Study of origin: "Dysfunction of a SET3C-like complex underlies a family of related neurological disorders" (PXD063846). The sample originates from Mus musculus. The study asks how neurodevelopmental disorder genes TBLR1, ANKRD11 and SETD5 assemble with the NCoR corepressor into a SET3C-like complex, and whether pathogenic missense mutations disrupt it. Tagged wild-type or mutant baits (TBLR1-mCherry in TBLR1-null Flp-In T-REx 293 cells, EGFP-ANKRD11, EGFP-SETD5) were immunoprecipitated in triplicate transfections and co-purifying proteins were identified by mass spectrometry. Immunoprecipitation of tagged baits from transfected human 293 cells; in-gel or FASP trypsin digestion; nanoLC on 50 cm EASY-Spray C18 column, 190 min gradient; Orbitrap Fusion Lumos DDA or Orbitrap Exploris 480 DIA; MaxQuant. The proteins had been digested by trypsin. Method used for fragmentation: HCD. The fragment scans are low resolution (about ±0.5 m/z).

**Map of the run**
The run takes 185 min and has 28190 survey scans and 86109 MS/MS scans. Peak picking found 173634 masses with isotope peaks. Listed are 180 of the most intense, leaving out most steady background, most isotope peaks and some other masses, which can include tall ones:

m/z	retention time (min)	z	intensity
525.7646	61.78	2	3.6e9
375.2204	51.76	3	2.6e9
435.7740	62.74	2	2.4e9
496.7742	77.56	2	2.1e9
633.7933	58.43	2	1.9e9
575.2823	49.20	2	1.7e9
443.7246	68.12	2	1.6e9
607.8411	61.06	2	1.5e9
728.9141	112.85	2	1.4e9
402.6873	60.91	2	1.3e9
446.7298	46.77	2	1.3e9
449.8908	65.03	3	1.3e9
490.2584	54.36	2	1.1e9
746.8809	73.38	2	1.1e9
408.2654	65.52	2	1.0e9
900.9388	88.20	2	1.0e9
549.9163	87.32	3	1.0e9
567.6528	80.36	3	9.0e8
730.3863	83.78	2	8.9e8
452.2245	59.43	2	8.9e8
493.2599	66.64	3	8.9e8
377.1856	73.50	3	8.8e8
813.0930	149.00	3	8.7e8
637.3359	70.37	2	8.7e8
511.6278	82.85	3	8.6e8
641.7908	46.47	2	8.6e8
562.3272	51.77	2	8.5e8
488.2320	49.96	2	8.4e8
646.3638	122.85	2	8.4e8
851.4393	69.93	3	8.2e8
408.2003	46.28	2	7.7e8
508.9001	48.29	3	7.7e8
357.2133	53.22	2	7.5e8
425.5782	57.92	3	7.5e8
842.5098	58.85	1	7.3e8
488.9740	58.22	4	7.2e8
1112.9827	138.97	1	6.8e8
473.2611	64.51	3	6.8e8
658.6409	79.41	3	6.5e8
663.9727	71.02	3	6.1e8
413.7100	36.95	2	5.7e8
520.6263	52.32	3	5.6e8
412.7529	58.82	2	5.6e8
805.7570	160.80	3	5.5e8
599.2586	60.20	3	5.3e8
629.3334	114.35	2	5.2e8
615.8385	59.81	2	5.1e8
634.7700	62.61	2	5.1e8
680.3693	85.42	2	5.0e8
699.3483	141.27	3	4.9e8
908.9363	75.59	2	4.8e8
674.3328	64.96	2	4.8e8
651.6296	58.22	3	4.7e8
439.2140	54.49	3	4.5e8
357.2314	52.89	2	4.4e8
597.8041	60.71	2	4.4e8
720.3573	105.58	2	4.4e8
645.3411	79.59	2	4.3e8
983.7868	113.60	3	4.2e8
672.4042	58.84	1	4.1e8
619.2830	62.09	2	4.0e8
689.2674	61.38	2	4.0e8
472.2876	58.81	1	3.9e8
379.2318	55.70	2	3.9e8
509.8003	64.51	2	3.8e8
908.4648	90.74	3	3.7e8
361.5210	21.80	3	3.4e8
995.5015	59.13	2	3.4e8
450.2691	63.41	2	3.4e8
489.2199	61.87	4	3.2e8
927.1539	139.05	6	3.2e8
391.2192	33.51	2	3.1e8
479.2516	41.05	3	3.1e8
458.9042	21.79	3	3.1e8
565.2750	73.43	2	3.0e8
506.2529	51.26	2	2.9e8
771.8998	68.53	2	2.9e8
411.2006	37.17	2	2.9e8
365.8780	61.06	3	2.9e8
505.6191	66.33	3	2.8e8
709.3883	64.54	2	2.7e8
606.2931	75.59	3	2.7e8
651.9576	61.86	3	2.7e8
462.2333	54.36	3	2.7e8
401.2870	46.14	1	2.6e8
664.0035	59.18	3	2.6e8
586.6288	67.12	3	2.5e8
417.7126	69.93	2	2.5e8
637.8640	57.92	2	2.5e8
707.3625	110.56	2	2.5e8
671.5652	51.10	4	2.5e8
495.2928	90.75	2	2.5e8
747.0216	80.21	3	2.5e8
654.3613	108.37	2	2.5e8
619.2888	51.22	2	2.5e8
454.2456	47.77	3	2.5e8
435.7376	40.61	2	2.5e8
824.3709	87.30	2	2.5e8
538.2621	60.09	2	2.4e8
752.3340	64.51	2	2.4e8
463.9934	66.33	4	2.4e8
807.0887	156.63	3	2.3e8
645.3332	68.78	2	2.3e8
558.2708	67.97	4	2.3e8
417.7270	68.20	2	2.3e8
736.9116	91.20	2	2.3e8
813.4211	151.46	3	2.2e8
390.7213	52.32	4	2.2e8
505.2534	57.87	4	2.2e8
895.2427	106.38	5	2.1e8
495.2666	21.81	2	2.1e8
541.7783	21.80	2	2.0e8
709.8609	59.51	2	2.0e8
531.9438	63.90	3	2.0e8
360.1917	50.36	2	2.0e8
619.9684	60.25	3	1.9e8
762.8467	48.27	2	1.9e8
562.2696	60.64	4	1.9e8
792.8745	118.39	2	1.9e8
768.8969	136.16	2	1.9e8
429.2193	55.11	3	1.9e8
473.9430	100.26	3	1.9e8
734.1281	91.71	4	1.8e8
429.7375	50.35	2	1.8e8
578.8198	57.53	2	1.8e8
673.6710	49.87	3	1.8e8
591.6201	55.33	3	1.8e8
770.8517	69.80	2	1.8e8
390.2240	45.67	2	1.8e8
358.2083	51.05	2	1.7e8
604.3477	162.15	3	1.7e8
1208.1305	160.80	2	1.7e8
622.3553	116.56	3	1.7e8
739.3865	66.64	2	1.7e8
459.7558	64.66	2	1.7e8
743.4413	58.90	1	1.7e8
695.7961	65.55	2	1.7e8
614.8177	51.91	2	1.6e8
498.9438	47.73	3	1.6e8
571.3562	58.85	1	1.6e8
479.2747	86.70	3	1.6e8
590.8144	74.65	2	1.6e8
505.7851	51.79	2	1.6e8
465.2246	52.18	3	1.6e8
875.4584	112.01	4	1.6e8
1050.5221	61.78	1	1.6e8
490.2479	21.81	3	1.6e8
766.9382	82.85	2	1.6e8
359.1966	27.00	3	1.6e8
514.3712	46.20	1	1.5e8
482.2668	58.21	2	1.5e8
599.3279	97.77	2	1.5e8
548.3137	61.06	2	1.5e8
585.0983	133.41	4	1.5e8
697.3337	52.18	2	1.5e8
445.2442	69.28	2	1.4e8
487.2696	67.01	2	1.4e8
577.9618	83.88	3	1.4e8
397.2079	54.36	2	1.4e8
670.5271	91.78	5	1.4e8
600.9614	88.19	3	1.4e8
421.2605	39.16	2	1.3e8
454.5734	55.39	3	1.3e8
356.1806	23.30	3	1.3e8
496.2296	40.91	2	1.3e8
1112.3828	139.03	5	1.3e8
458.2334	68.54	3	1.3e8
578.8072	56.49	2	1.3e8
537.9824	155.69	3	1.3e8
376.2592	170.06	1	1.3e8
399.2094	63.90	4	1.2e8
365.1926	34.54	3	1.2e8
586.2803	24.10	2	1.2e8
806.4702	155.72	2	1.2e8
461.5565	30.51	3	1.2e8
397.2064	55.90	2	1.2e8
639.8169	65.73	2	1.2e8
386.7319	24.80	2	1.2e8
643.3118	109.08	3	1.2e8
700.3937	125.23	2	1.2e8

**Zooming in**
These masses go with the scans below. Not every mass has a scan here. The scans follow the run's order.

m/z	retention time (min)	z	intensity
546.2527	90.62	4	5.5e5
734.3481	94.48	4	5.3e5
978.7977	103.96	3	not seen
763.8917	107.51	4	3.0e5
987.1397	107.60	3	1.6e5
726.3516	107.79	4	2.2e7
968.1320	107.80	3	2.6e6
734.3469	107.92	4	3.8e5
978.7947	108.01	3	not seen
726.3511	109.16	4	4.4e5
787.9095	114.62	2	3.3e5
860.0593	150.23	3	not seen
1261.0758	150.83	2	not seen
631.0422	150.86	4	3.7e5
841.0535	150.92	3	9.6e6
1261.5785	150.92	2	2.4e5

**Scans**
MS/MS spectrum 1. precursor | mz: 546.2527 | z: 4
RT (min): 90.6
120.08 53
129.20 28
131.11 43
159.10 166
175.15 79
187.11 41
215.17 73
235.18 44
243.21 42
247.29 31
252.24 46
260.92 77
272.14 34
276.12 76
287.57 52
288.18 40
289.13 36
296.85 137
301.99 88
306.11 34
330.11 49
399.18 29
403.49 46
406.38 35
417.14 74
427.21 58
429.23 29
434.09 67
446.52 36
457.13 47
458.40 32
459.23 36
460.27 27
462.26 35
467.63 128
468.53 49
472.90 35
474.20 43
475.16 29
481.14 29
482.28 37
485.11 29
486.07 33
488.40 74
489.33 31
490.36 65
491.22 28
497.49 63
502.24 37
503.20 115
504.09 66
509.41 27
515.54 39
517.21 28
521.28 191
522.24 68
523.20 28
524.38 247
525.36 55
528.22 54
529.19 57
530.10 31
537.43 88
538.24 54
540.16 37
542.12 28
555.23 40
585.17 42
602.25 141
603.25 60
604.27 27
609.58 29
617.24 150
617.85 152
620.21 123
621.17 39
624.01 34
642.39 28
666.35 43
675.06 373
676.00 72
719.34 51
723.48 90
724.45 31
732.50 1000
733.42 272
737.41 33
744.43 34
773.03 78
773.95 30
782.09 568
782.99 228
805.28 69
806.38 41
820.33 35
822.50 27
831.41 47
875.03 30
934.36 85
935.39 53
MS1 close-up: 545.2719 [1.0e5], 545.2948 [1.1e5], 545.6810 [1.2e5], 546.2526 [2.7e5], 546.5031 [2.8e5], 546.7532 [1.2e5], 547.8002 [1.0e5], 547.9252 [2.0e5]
Peak annotations: 732.50: y(11)++; 782.09: y(12)++; 675.06: y(10)++; 524.38: y(8)++; 521.28: b(5); 617.24: y(9)++; 602.25: b(6)-H2O; 467.63: y(7)++; 620.21: b(6); 503.20: b(5)-H2O; 723.48: y(11)-H2O++; 537.43: y(4)-H2O; 934.36: y(7); 175.15: y(1); 522.24: b(5) isotope; 434.09: b(4); 427.21: y(3); 935.39: y(7) isotope; 719.34: b(7); 555.23: y(4); 621.17: b(6) isotope; 306.11: b(3)
Possible identities:
1. SAM[+15.9949]QSVVDDWIESYKHDR [0.99]

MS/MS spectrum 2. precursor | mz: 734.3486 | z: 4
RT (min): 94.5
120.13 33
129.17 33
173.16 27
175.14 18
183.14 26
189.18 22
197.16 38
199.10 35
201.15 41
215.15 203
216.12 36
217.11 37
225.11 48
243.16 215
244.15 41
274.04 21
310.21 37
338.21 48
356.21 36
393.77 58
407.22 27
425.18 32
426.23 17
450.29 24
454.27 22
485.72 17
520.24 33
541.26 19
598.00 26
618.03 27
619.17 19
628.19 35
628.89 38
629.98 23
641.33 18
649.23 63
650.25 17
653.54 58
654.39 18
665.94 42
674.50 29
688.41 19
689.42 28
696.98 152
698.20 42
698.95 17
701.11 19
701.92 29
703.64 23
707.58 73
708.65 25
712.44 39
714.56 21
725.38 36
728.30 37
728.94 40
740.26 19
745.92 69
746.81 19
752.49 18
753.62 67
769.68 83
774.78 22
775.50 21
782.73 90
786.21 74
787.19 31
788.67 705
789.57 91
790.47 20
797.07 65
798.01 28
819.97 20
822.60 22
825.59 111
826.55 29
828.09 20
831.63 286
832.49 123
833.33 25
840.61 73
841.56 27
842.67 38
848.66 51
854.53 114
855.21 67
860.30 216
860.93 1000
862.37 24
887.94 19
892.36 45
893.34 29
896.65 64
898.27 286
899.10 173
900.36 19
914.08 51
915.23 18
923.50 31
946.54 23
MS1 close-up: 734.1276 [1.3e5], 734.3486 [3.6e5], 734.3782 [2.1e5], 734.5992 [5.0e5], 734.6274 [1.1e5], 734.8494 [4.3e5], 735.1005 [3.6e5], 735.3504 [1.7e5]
Peak annotations: 788.67: y(21)+++; 831.63: y(22)+++ or y(14)-H2O++; 898.27: y(24)+++; 860.30: y(23)+++; 243.16: b(2); 215.15: a(2); 854.53: y(23)-H2O+++; 782.73: y(13)++; 769.68: y(20)+++; 649.23: y(5); 356.21: b(3); 520.24: y(4); 120.13: immonium F; 650.25: y(5) isotope
Possible identities:
1. ELISEGADVNVKDFAGW[+31.9898]TALHEAC[+57.0215]NR [0.80]
2. another sequence or form [0.20]

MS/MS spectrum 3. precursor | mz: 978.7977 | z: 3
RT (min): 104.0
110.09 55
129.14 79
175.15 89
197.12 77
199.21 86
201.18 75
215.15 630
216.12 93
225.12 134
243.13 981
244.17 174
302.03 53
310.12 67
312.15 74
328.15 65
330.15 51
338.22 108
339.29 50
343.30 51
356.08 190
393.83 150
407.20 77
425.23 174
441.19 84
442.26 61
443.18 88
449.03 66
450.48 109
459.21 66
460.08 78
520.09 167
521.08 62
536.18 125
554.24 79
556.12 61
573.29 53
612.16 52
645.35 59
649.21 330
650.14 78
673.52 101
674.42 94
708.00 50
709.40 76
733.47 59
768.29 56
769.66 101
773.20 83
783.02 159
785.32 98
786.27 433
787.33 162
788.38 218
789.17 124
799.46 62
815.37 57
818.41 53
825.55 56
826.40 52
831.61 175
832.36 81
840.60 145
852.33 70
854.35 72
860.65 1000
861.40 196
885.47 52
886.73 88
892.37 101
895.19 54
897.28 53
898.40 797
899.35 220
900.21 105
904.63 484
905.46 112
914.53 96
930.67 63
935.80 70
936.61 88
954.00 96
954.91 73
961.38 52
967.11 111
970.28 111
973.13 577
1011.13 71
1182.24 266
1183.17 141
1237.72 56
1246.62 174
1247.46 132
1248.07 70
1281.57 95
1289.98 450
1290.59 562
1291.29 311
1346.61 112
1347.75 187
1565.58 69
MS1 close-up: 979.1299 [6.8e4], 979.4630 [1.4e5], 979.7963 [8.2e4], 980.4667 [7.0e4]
Peak annotations: 860.65: y(23)+++; 243.13: b(2); 898.40: y(24)+++; 215.15: a(2); 973.13: p-H2O+++; 904.63: y(15)++; 1289.98: y(23)++; 786.27: y(6); 649.21: y(5); 1182.24: y(21)++; 788.38: y(21)+++; 356.08: b(3); 831.61: y(22)+++ or y(14)-H2O++; 1246.62: y(22)++; 425.23: b(4)-H2O; 520.09: y(4); 787.33: y(6) isotope; 783.02: y(13)++; 393.83: y(6)++; 840.60: y(14)++; 225.12: b(2)-H2O or y(3)++; 536.18: y(9)++; 1346.61: y(11) or y(24)++; 970.28: y(8); 450.48: y(7)++; 338.22: b(3)-H2O; 769.66: y(20)+++; 914.53: b(9); 954.00: y(16)++; 175.15: y(1); 443.18: b(4); 554.24: b(5)-H2O; 650.14: y(5) isotope; 709.40: y(12)++; 1011.13: y(17)++; 449.03: y(3); 328.15: a(3); 521.08: y(4) isotope; 645.35: y(10)++; 815.37: b(8); 768.29: y(6)-H2O; 110.09: immonium H
Possible identities:
1. ELISEGADVNVKDFAGW[+31.9898]TALHEAC[+57.0215]NR [0.80]
2. another sequence or form [0.20]

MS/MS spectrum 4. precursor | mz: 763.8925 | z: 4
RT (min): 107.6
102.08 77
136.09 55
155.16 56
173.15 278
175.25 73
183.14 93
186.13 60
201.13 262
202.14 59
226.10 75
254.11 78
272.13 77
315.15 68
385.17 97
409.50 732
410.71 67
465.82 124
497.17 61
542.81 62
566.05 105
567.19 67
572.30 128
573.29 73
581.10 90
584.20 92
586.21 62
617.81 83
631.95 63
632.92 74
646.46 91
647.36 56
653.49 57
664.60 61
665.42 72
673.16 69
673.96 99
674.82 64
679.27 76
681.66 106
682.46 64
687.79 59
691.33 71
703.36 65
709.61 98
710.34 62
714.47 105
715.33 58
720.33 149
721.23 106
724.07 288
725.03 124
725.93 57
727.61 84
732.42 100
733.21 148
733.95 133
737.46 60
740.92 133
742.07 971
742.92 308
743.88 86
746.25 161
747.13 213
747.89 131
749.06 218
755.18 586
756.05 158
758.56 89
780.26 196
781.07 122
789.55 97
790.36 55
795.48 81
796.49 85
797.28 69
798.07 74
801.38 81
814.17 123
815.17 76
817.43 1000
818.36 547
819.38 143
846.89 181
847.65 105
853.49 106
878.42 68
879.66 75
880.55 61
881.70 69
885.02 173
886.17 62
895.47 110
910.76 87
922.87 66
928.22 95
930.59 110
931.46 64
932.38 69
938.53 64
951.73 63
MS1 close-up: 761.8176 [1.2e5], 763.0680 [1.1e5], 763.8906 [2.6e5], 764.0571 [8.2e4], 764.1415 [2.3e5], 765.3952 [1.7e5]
Peak annotations: no assignments
Possible identities: no confident match

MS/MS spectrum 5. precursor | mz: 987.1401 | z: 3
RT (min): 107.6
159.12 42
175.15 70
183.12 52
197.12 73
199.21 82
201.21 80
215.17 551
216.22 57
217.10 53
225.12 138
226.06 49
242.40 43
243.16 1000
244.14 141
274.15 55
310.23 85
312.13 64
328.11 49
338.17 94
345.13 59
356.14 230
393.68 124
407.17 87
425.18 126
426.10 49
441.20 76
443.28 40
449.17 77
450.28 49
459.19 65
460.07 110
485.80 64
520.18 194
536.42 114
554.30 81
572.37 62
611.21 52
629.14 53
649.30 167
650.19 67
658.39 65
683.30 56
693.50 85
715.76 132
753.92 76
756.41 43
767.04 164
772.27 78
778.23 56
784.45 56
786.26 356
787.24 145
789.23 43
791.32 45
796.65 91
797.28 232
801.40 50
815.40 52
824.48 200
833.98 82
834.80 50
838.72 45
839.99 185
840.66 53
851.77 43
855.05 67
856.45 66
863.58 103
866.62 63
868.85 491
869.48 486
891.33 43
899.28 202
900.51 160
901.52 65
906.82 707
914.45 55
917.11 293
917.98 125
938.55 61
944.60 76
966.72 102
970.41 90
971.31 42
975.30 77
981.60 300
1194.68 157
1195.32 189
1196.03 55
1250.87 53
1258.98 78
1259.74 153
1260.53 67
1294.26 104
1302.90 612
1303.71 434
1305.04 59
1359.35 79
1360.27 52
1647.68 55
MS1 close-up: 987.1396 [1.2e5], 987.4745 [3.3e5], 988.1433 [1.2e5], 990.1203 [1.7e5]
Peak annotations: 243.16: b(2); 906.82: y(24)+++; 1302.90: y(23)++; 215.17: a(2); 868.85: y(23)+++; 786.26: y(6); 917.11: y(15)++; 797.28: b(8)-H2O; 356.14: b(3); 899.28: y(7); 824.48: y(14)++; 520.18: y(4); 839.99: y(22)+++; 649.30: y(5); 767.04: y(13)++; 1194.68: y(21)++; 787.24: y(6) isotope; 225.12: b(2)-H2O or y(3)++; 715.76: y(18)+++; 425.18: b(4)-H2O; 393.68: y(6)++; 536.42: y(9)++; 966.72: y(16)++; 338.17: b(3)-H2O; 796.65: y(21)+++; 970.41: y(8); 693.50: y(12)++; 554.30: b(5)-H2O; 1258.98: y(22)++; 449.17: y(3); 175.15: y(1); 650.19: y(5) isotope; 485.80: y(8)++; 572.37: b(5); 914.45: b(9); 1647.68: y(14); 611.21: b(6)-H2O; 328.11: a(3); 426.10: b(4)-H2O isotope; 851.77: b(16)++; 971.31: y(8) isotope; 159.12: immonium W; 443.28: b(4)
Possible identities:
1. ELISEGADVNVK[+57.0215]DFAGWTALHEAC[+57.0215]NR [0.90]

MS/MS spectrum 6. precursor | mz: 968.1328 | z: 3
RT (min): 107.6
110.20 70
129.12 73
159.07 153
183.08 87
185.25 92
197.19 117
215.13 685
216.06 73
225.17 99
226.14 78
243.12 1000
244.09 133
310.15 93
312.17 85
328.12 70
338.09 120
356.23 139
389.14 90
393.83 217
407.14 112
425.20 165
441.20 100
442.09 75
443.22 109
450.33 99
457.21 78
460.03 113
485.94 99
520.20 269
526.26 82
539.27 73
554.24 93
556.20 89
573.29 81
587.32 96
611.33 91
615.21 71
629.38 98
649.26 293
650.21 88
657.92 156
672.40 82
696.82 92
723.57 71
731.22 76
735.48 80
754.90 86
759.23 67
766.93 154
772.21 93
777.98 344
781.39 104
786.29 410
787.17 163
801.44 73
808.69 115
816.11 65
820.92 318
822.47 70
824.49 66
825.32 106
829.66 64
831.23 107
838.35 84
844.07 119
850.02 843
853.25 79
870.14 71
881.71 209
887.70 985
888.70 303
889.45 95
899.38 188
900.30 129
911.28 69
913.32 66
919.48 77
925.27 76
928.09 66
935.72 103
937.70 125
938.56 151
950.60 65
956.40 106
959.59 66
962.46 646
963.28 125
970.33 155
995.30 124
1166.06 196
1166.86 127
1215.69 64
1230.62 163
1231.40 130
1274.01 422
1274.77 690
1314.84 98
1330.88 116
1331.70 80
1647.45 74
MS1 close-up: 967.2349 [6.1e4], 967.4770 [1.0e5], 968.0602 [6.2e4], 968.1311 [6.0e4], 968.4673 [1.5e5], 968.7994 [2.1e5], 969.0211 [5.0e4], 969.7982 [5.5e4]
Against scan 5, the neutral mass is about 57.02 Da lighter. Shared peaks include that scan's y(5), y(6), y(6)++, y(7), y(8), y(8)++, y(13)++ and y(14)++. Moved by the same mass, divided by the ion's charge: scan 5's y(18)+++ to 696.82, y(21)++ to 1166.06, y(21)+++ to 777.98, y(22)++ to 1230.62, y(22)+++ to 820.92.
Peak annotations: 243.12: b(2); 887.70: y(24)+++; 850.02: y(23)+++; 215.13: a(2); 962.46: p-H2O+++; 1274.01: y(23)++; 786.29: y(6); 777.98: y(21)+++; 820.92: y(22)+++; 649.26: y(5); 520.20: y(4); 393.83: y(6)++; 1166.06: y(21)++; 899.38: y(7); 425.20: b(4)-H2O; 787.17: y(6) isotope; 1230.62: y(22)++; 657.92: y(11)++ or y(17)-H2O+++; 970.33: y(8); 766.93: y(13)++; 159.07: immonium W; 356.23: b(3); 900.30: y(7) isotope; 995.30: y(17)++; 338.09: b(3)-H2O; 1330.88: y(24)++; 443.22: b(4); 450.33: y(7)++; 225.17: y(3)++ or b(2)-H2O; 485.94: y(8)++; 629.38: b(6) or y(10)++; 554.24: b(5)-H2O; 696.82: y(18)+++; 611.33: b(6)-H2O; 650.21: y(5) isotope; 925.27: y(25)+++; 110.20: immonium H; 328.12: a(3); 824.49: y(14)++
Possible identities:
1. ELISEGADVNVKDFAGWTALHEAC[+57.0215]NR [0.99]

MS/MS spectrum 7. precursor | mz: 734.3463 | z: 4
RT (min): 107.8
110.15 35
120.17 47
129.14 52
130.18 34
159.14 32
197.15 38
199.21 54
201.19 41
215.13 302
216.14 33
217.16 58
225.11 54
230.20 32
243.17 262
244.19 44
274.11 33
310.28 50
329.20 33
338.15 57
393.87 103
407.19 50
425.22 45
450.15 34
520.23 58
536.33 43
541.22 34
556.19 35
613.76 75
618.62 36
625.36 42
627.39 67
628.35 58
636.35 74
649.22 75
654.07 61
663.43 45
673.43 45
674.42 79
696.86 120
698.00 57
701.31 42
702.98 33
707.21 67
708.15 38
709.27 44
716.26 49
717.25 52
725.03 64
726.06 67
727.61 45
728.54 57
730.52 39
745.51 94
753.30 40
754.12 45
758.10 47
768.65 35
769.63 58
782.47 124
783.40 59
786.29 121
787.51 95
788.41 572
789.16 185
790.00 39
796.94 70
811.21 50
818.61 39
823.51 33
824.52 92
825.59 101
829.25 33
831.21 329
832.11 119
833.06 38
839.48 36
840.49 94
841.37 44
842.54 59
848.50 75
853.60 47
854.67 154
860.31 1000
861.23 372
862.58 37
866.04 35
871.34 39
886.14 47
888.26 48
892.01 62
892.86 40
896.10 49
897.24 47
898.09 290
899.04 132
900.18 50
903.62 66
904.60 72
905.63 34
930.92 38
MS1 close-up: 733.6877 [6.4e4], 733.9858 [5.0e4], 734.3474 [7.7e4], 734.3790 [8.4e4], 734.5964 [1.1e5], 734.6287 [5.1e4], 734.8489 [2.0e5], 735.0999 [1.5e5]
Relative to scan 5, this peptide measures about 25.04 Da lighter. Recurring here: that scan's b(2), y(4), y(5), y(6) and y(6)++. Moved by the same mass, divided by the ion's charge: that scan's y(21)+++ to 788.41, y(23)+++ to 860.31, y(24)+++ to 898.09.
Peak annotations: 860.31: y(23)+++; 788.41: y(21)+++; 831.21: y(22)+++ or y(14)-H2O++; 215.13: a(2); 898.09: y(24)+++; 243.17: b(2); 782.47: y(21)-H2O+++ or y(13)++; 786.29: y(6); 393.87: y(6)++; 840.49: y(14)++; 649.22: y(5); 520.23: y(4)
Possible identities:
1. ELISEGADVNVKDFAGW[+31.9898]TALHEAC[+57.0215]NR [0.85]
2. another sequence or form [0.15]

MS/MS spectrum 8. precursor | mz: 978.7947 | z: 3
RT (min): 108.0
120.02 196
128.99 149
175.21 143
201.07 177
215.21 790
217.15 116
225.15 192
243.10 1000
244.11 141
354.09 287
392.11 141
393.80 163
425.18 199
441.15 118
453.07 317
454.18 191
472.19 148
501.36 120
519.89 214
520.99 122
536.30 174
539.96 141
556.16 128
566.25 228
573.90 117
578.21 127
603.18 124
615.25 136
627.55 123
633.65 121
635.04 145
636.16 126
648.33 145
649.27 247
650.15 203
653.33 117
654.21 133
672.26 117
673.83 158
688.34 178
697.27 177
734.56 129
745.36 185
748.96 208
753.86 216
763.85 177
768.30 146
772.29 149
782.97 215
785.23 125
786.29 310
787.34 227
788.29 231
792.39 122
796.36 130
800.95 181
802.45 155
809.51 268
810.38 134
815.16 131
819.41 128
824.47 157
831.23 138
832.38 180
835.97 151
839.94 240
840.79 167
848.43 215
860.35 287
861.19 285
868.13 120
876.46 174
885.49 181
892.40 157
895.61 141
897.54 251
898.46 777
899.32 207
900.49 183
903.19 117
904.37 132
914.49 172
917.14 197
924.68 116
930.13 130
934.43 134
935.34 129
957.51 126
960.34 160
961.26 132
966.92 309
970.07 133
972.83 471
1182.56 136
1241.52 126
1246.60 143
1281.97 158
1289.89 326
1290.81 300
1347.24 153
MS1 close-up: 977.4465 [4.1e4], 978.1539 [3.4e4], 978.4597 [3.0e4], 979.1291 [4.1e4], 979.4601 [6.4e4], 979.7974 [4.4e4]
Same neutral mass as scan 7, at another charge and at about the same time. Recurring here: scan 7's b(2), y(5), y(6), y(6)++ and y(24)+++.
Peak annotations: 243.10: b(2); 215.21: a(2); 898.46: y(24)+++; 972.83: p-H2O+++; 1289.89: y(23)++; 786.29: y(6); 649.27: y(5); 782.97: y(13)++; 425.18: b(4)-H2O; 120.02: immonium F; 225.15: y(3)++ or b(2)-H2O; 914.49: b(9); 393.80: y(6)++; 768.30: y(6)-H2O; 175.21: y(1); 1246.60: y(22)++; 904.37: y(15)++
Possible identities:
1. ELISEGADVNVKDFAGW[+31.9898]TALHEAC[+57.0215]NR [0.80]
2. another sequence or form [0.20]

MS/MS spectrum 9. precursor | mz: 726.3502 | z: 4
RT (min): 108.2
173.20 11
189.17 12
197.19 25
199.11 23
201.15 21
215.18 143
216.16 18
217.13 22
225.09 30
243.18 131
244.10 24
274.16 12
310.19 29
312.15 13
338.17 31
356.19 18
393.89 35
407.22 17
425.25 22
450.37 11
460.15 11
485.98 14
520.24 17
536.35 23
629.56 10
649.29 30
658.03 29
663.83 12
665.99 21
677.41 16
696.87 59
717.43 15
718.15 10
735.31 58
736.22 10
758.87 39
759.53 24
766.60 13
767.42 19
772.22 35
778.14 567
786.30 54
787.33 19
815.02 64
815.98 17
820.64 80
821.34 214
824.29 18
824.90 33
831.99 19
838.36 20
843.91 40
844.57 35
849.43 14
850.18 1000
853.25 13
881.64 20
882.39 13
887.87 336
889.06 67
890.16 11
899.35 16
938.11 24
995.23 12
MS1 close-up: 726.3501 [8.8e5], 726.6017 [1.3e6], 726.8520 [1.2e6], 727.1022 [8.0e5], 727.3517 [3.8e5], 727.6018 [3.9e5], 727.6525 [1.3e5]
Same neutral mass as scan 6, at another charge. The peaks in common include that scan's b(2), y(5), y(6), y(6)++, y(21)+++, y(22)+++ and y(23)+++.
Peak annotations: 850.18: y(23)+++; 778.14: y(21)+++; 215.18: a(2); 243.18: b(2); 820.64: y(22)+++; 786.30: y(6); 393.89: y(6)++; 338.17: b(3)-H2O; 649.29: y(5); 938.11: y(16)++; 759.53: b(14)++; 536.35: y(9)++; 425.25: b(4)-H2O; 787.33: y(6) isotope
Possible identities:
1. ELISEGADVNVKDFAGWTALHEAC[+57.0215]NR [0.99]

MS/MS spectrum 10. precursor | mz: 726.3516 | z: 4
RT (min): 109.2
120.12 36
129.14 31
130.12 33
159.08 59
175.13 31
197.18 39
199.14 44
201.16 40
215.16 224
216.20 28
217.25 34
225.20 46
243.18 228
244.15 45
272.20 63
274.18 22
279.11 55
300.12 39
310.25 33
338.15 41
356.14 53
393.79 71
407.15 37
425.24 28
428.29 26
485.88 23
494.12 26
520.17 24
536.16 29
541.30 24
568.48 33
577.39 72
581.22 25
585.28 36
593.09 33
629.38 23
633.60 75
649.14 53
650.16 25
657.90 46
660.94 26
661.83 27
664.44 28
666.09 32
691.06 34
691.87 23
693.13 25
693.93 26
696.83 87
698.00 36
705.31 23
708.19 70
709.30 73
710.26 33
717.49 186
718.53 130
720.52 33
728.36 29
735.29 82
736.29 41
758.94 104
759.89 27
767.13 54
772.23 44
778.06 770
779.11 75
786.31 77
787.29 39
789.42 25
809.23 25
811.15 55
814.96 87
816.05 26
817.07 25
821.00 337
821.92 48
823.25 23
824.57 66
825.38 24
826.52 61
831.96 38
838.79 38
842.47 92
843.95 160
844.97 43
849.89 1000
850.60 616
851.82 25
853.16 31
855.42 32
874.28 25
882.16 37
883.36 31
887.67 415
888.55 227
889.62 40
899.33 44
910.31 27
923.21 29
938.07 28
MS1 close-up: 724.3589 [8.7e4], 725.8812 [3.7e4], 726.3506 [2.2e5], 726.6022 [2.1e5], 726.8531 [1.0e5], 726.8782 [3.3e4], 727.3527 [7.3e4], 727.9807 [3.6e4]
The same neutral mass as scan 6, at another charge, but 2 min later. The peaks in common include that scan's y(4), y(6), y(7), y(18)+++, y(21)+++, y(22)+++, y(23)+++ and y(24)+++.
Peak annotations: 849.89: y(23)+++; 778.06: y(21)+++; 887.67: y(24)+++; 821.00: y(22)+++; 243.18: b(2); 215.16: a(2); 843.95: y(23)-H2O+++; 758.94: y(20)+++; 696.83: y(18)+++; 735.29: y(19)+++; 786.31: y(6); 159.08: immonium W; 356.14: b(3); 899.33: y(7); 787.29: y(6) isotope; 120.12: immonium F; 175.13: y(1); 520.17: y(4)
Possible identities:
1. ELISEGADVNVKDFAGWTALHEAC[+57.0215]NR [0.99]

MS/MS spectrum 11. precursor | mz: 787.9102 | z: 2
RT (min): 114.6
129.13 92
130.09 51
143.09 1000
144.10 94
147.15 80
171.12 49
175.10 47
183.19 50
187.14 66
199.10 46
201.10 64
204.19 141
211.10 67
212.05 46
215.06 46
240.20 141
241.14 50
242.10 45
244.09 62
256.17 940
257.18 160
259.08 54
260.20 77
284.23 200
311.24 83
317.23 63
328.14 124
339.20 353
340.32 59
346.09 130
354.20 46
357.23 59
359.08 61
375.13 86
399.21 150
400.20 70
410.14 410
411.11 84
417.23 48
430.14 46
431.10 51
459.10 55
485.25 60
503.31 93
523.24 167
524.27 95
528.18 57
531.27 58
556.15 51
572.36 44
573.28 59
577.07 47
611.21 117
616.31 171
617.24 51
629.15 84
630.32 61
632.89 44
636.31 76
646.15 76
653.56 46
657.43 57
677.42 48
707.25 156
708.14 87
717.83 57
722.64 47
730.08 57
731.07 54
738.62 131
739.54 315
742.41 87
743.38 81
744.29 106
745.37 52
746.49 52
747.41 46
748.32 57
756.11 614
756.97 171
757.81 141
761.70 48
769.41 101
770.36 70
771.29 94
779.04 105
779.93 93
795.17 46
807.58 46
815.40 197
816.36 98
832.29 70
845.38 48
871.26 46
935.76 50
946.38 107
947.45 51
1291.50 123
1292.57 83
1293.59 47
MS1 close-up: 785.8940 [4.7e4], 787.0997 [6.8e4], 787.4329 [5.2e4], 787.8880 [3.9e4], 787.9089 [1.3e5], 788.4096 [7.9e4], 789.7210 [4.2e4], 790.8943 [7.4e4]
Peak annotations: 143.09: a(1); 256.17: a(2); 284.23: b(2); 815.40: y(7); 616.31: y(5); 399.21: b(3); 1291.50: y(11); 611.21: b(5)-H2O; 946.38: y(8); 744.29: y(6); 779.04: p-H2O++; 816.36: y(7) isotope; 503.31: y(4); 129.13: y(1)-H2O; 742.41: b(6)-H2O; 375.13: y(3); 629.15: b(5); 1292.57: y(11) isotope; 147.15: y(1); 260.20: y(2); 485.25: y(4)-H2O; 357.23: y(3)-H2O; 528.18: b(4); 745.37: y(6) isotope; 617.24: y(5) isotope; 947.45: y(8) isotope; 171.12: b(1)
Possible identities:
1. [+57.0215]-IIDETMAQLQDLK [0.70]
2. another sequence or form [0.30]

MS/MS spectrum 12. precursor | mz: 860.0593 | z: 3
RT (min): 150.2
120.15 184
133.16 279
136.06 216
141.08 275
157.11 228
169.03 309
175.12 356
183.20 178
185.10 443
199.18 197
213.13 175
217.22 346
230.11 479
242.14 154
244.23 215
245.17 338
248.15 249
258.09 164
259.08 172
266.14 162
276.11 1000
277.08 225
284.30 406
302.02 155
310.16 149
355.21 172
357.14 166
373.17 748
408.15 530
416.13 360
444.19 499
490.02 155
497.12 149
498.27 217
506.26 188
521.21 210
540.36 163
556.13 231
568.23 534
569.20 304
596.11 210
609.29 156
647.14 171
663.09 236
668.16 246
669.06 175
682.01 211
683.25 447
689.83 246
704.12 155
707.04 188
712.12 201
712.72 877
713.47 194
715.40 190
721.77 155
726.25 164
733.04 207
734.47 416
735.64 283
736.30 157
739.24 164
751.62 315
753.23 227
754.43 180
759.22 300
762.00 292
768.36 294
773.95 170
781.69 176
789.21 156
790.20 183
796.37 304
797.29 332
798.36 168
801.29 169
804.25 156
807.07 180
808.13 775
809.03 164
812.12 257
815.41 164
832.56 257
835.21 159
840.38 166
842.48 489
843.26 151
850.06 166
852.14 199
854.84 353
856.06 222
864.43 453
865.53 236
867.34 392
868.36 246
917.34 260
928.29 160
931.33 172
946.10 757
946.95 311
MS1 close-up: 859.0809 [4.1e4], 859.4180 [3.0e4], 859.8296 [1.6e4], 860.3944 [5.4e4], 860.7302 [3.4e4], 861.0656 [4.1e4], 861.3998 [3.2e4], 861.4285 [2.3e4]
Peak annotations: 276.11: b(2); 712.72: y(17)+++; 808.13: y(13)++; 946.10: y(15)++; 373.17: b(3); 568.23: y(4); 444.19: b(4); 864.43: y(14)++; 683.25: y(5); 734.47: y(12)++; 867.34: y(7); 175.12: y(1); 796.37: y(6); 248.15: a(2); 868.36: y(7) isotope; 157.11: y(1)-H2O; 136.06: immonium Y; 120.15: immonium F; 258.09: b(2)-H2O; 497.12: y(3)
Possible identities:
1. C[+57.0215]DPAPFYLFDEIDQALDAQH[+57.0215]R [0.85]
2. another sequence or form [0.15]

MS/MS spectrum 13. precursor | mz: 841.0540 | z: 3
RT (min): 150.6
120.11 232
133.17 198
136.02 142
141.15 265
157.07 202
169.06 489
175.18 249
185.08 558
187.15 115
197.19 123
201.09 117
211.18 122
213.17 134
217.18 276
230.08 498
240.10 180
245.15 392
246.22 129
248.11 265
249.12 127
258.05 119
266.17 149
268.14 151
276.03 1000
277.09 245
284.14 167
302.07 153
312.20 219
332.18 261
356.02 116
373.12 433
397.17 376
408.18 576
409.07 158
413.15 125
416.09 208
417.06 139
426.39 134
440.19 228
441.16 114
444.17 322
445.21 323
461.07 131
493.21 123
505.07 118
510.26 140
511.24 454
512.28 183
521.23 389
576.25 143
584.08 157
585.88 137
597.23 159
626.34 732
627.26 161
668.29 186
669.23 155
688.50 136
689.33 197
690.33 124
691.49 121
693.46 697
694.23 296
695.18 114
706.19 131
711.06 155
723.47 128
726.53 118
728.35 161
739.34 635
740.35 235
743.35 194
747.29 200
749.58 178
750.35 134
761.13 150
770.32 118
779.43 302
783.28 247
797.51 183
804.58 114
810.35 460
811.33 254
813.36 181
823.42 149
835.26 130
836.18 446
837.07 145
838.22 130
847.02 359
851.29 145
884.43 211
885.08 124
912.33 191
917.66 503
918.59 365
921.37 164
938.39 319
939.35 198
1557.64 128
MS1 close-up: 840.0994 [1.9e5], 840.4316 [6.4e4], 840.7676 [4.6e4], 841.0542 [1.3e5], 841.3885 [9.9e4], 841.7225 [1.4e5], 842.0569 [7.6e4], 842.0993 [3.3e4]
Relative to scan 12, this peptide measures about 57.02 Da lighter. Recurring here: scan 12's b(2), b(3), b(4) and y(1). Shifted by that mass: that scan's y(3) to 440.19, y(4) to 511.24, y(5) to 626.34, y(6) to 739.34, y(7) to 810.35.
Peak annotations: 276.03: b(2); 626.34: y(5); 693.46: y(17)+++; 739.34: y(6); 917.66: y(15)++; 810.35: y(7); 511.24: y(4); 836.18: y(14)++; 373.12: b(3); 444.17: b(4); 938.39: y(8); 779.43: y(13)++; 248.11: a(2); 811.33: y(7) isotope; 175.18: y(1); 740.35: y(6) isotope; 120.11: immonium F; 440.19: y(3); 312.20: y(2); 416.09: a(4); 157.07: y(1)-H2O or y(2)++; 939.35: y(8) isotope; 512.28: y(4) isotope; 627.26: y(5) isotope; 584.08: y(10)++; 851.29: b(7); 136.02: immonium Y; 835.26: p-H2O+++; 1557.64: y(13); 493.21: y(4)-H2O; 258.05: b(2)-H2O
Possible identities:
1. C[+57.0215]DPAPFYLFDEIDQALDAQHR [0.99]

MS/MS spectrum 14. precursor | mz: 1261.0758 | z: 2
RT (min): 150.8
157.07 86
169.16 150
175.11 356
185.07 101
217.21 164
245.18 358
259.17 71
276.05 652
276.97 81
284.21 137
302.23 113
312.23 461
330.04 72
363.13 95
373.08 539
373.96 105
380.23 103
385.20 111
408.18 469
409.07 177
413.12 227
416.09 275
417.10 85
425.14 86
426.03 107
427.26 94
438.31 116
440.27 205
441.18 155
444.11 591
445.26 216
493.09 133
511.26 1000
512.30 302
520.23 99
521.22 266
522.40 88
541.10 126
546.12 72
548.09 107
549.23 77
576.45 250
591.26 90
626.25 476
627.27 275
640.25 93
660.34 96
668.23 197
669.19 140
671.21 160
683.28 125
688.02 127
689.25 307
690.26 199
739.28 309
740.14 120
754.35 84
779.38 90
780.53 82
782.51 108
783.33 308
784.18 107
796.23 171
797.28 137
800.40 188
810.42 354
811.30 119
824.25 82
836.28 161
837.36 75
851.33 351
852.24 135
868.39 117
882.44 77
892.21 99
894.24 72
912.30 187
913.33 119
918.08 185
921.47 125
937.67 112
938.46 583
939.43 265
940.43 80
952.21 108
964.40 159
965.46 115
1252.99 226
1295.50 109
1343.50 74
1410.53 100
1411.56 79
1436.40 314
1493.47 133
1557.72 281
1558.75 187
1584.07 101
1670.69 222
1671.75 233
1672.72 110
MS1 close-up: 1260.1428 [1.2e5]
The same neutral mass as scan 13, in a different charge state and at about the same time. Shared peaks include scan 13's y(3), y(4), y(5), y(6), y(7), y(8), y(13) and y(13)++.
Peak annotations: 511.26: y(4); 276.05: b(2); 444.11: b(4); 938.46: y(8); 373.08: b(3); 626.25: y(5); 312.23: y(2); 175.11: y(1); 810.42: y(7); 851.33: b(7); 739.28: y(6); 512.30: y(4) isotope; 1557.72: y(13); 416.09: a(4); 939.43: y(8) isotope; 1671.75: y(14) isotope; 1670.69: y(14); 445.26: b(4) isotope; 440.27: y(3); 1558.75: y(13) isotope; 964.40: b(8); 852.24: b(7) isotope; 541.10: b(5); 921.47: y(8)-NH3; 740.14: y(6) isotope; 811.30: y(7) isotope; 965.46: b(8) isotope; 1295.50: y(11); 426.03: b(4)-H2O; 373.96: b(3) isotope; 1410.53: y(12); 660.34: a(6); 779.38: y(13)++; 157.07: y(1)-H2O; 1411.56: y(12) isotope; 259.17: b(2)-NH3
Possible identities:
1. C[+57.0215]DPAPFYLFDEIDQALDAQHR [0.99]

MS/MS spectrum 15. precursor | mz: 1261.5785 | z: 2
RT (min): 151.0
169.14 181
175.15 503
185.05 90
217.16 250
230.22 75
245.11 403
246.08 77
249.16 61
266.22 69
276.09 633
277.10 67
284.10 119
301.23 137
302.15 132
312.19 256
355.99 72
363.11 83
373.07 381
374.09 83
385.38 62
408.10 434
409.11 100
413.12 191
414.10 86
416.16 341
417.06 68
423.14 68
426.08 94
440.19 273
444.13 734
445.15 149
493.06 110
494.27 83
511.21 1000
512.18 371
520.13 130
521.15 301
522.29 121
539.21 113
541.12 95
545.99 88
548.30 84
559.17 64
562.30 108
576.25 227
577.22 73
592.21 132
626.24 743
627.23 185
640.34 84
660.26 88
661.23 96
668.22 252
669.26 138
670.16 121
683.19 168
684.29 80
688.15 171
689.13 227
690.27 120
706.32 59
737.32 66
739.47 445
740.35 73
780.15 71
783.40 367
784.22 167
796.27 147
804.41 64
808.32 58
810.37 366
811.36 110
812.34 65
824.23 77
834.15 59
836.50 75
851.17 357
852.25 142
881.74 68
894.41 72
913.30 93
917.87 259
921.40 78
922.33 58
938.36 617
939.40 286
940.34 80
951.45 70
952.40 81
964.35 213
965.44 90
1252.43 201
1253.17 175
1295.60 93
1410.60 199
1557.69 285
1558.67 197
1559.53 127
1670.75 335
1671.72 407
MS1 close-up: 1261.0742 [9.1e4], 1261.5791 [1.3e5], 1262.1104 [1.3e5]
Peak annotations: 511.21: y(4); 626.24: y(5); 444.13: b(4); 276.09: b(2); 938.36: y(8); 175.15: y(1); 739.47: y(6); 1671.72: y(14) isotope; 373.07: b(3); 512.18: y(4) isotope; 810.37: y(7); 851.17: b(7); 416.16: a(4); 1670.75: y(14); 939.40: y(8) isotope; 1557.69: y(13); 440.19: y(3); 917.87: y(15)++; 312.19: y(2); 964.35: b(8); 1410.60: y(12); 1558.67: y(13) isotope; 627.23: y(5) isotope; 688.15: b(6); 445.15: b(4) isotope; 852.25: b(7) isotope; 811.36: y(7) isotope; 541.12: b(5); 426.08: b(4)-H2O; 1295.60: y(11); 965.44: b(8) isotope; 660.26: a(6); 374.09: b(3) isotope; 921.40: y(8)-NH3; 740.35: y(6) isotope; 423.14: y(3)-NH3; 706.32: y(12)++; 922.33: y(8)-NH3 isotope
Possible identities:
1. C[+57.0215]DPAPFYLFDEIDQALDAQHR selected as M+1 [0.99]

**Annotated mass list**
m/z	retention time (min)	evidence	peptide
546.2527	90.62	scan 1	SAM[+15.9949]QSVVDDWIESYKHDR
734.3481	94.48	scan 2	ELISEGADVNVKDFAGW[+31.9898]TALHEAC[+57.0215]NR (uncertain)
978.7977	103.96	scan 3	ELISEGADVNVKDFAGW[+31.9898]TALHEAC[+57.0215]NR (uncertain)
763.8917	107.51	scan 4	unknown
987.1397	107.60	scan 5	ELISEGADVNVK[+57.0215]DFAGWTALHEAC[+57.0215]NR
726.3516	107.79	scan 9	ELISEGADVNVKDFAGWTALHEAC[+57.0215]NR
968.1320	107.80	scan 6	ELISEGADVNVKDFAGWTALHEAC[+57.0215]NR
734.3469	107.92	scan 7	ELISEGADVNVKDFAGW[+31.9898]TALHEAC[+57.0215]NR
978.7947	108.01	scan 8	ELISEGADVNVKDFAGW[+31.9898]TALHEAC[+57.0215]NR (uncertain)
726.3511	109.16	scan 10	ELISEGADVNVKDFAGWTALHEAC[+57.0215]NR
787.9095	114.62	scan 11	[+57.0215]-IIDETMAQLQDLK (uncertain)
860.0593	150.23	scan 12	C[+57.0215]DPAPFYLFDEIDQALDAQH[+57.0215]R
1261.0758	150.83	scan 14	C[+57.0215]DPAPFYLFDEIDQALDAQHR
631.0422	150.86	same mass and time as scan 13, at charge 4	C[+57.0215]DPAPFYLFDEIDQALDAQHR
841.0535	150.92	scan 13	C[+57.0215]DPAPFYLFDEIDQALDAQHR
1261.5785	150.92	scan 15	C[+57.0215]DPAPFYLFDEIDQALDAQHR selected as M+1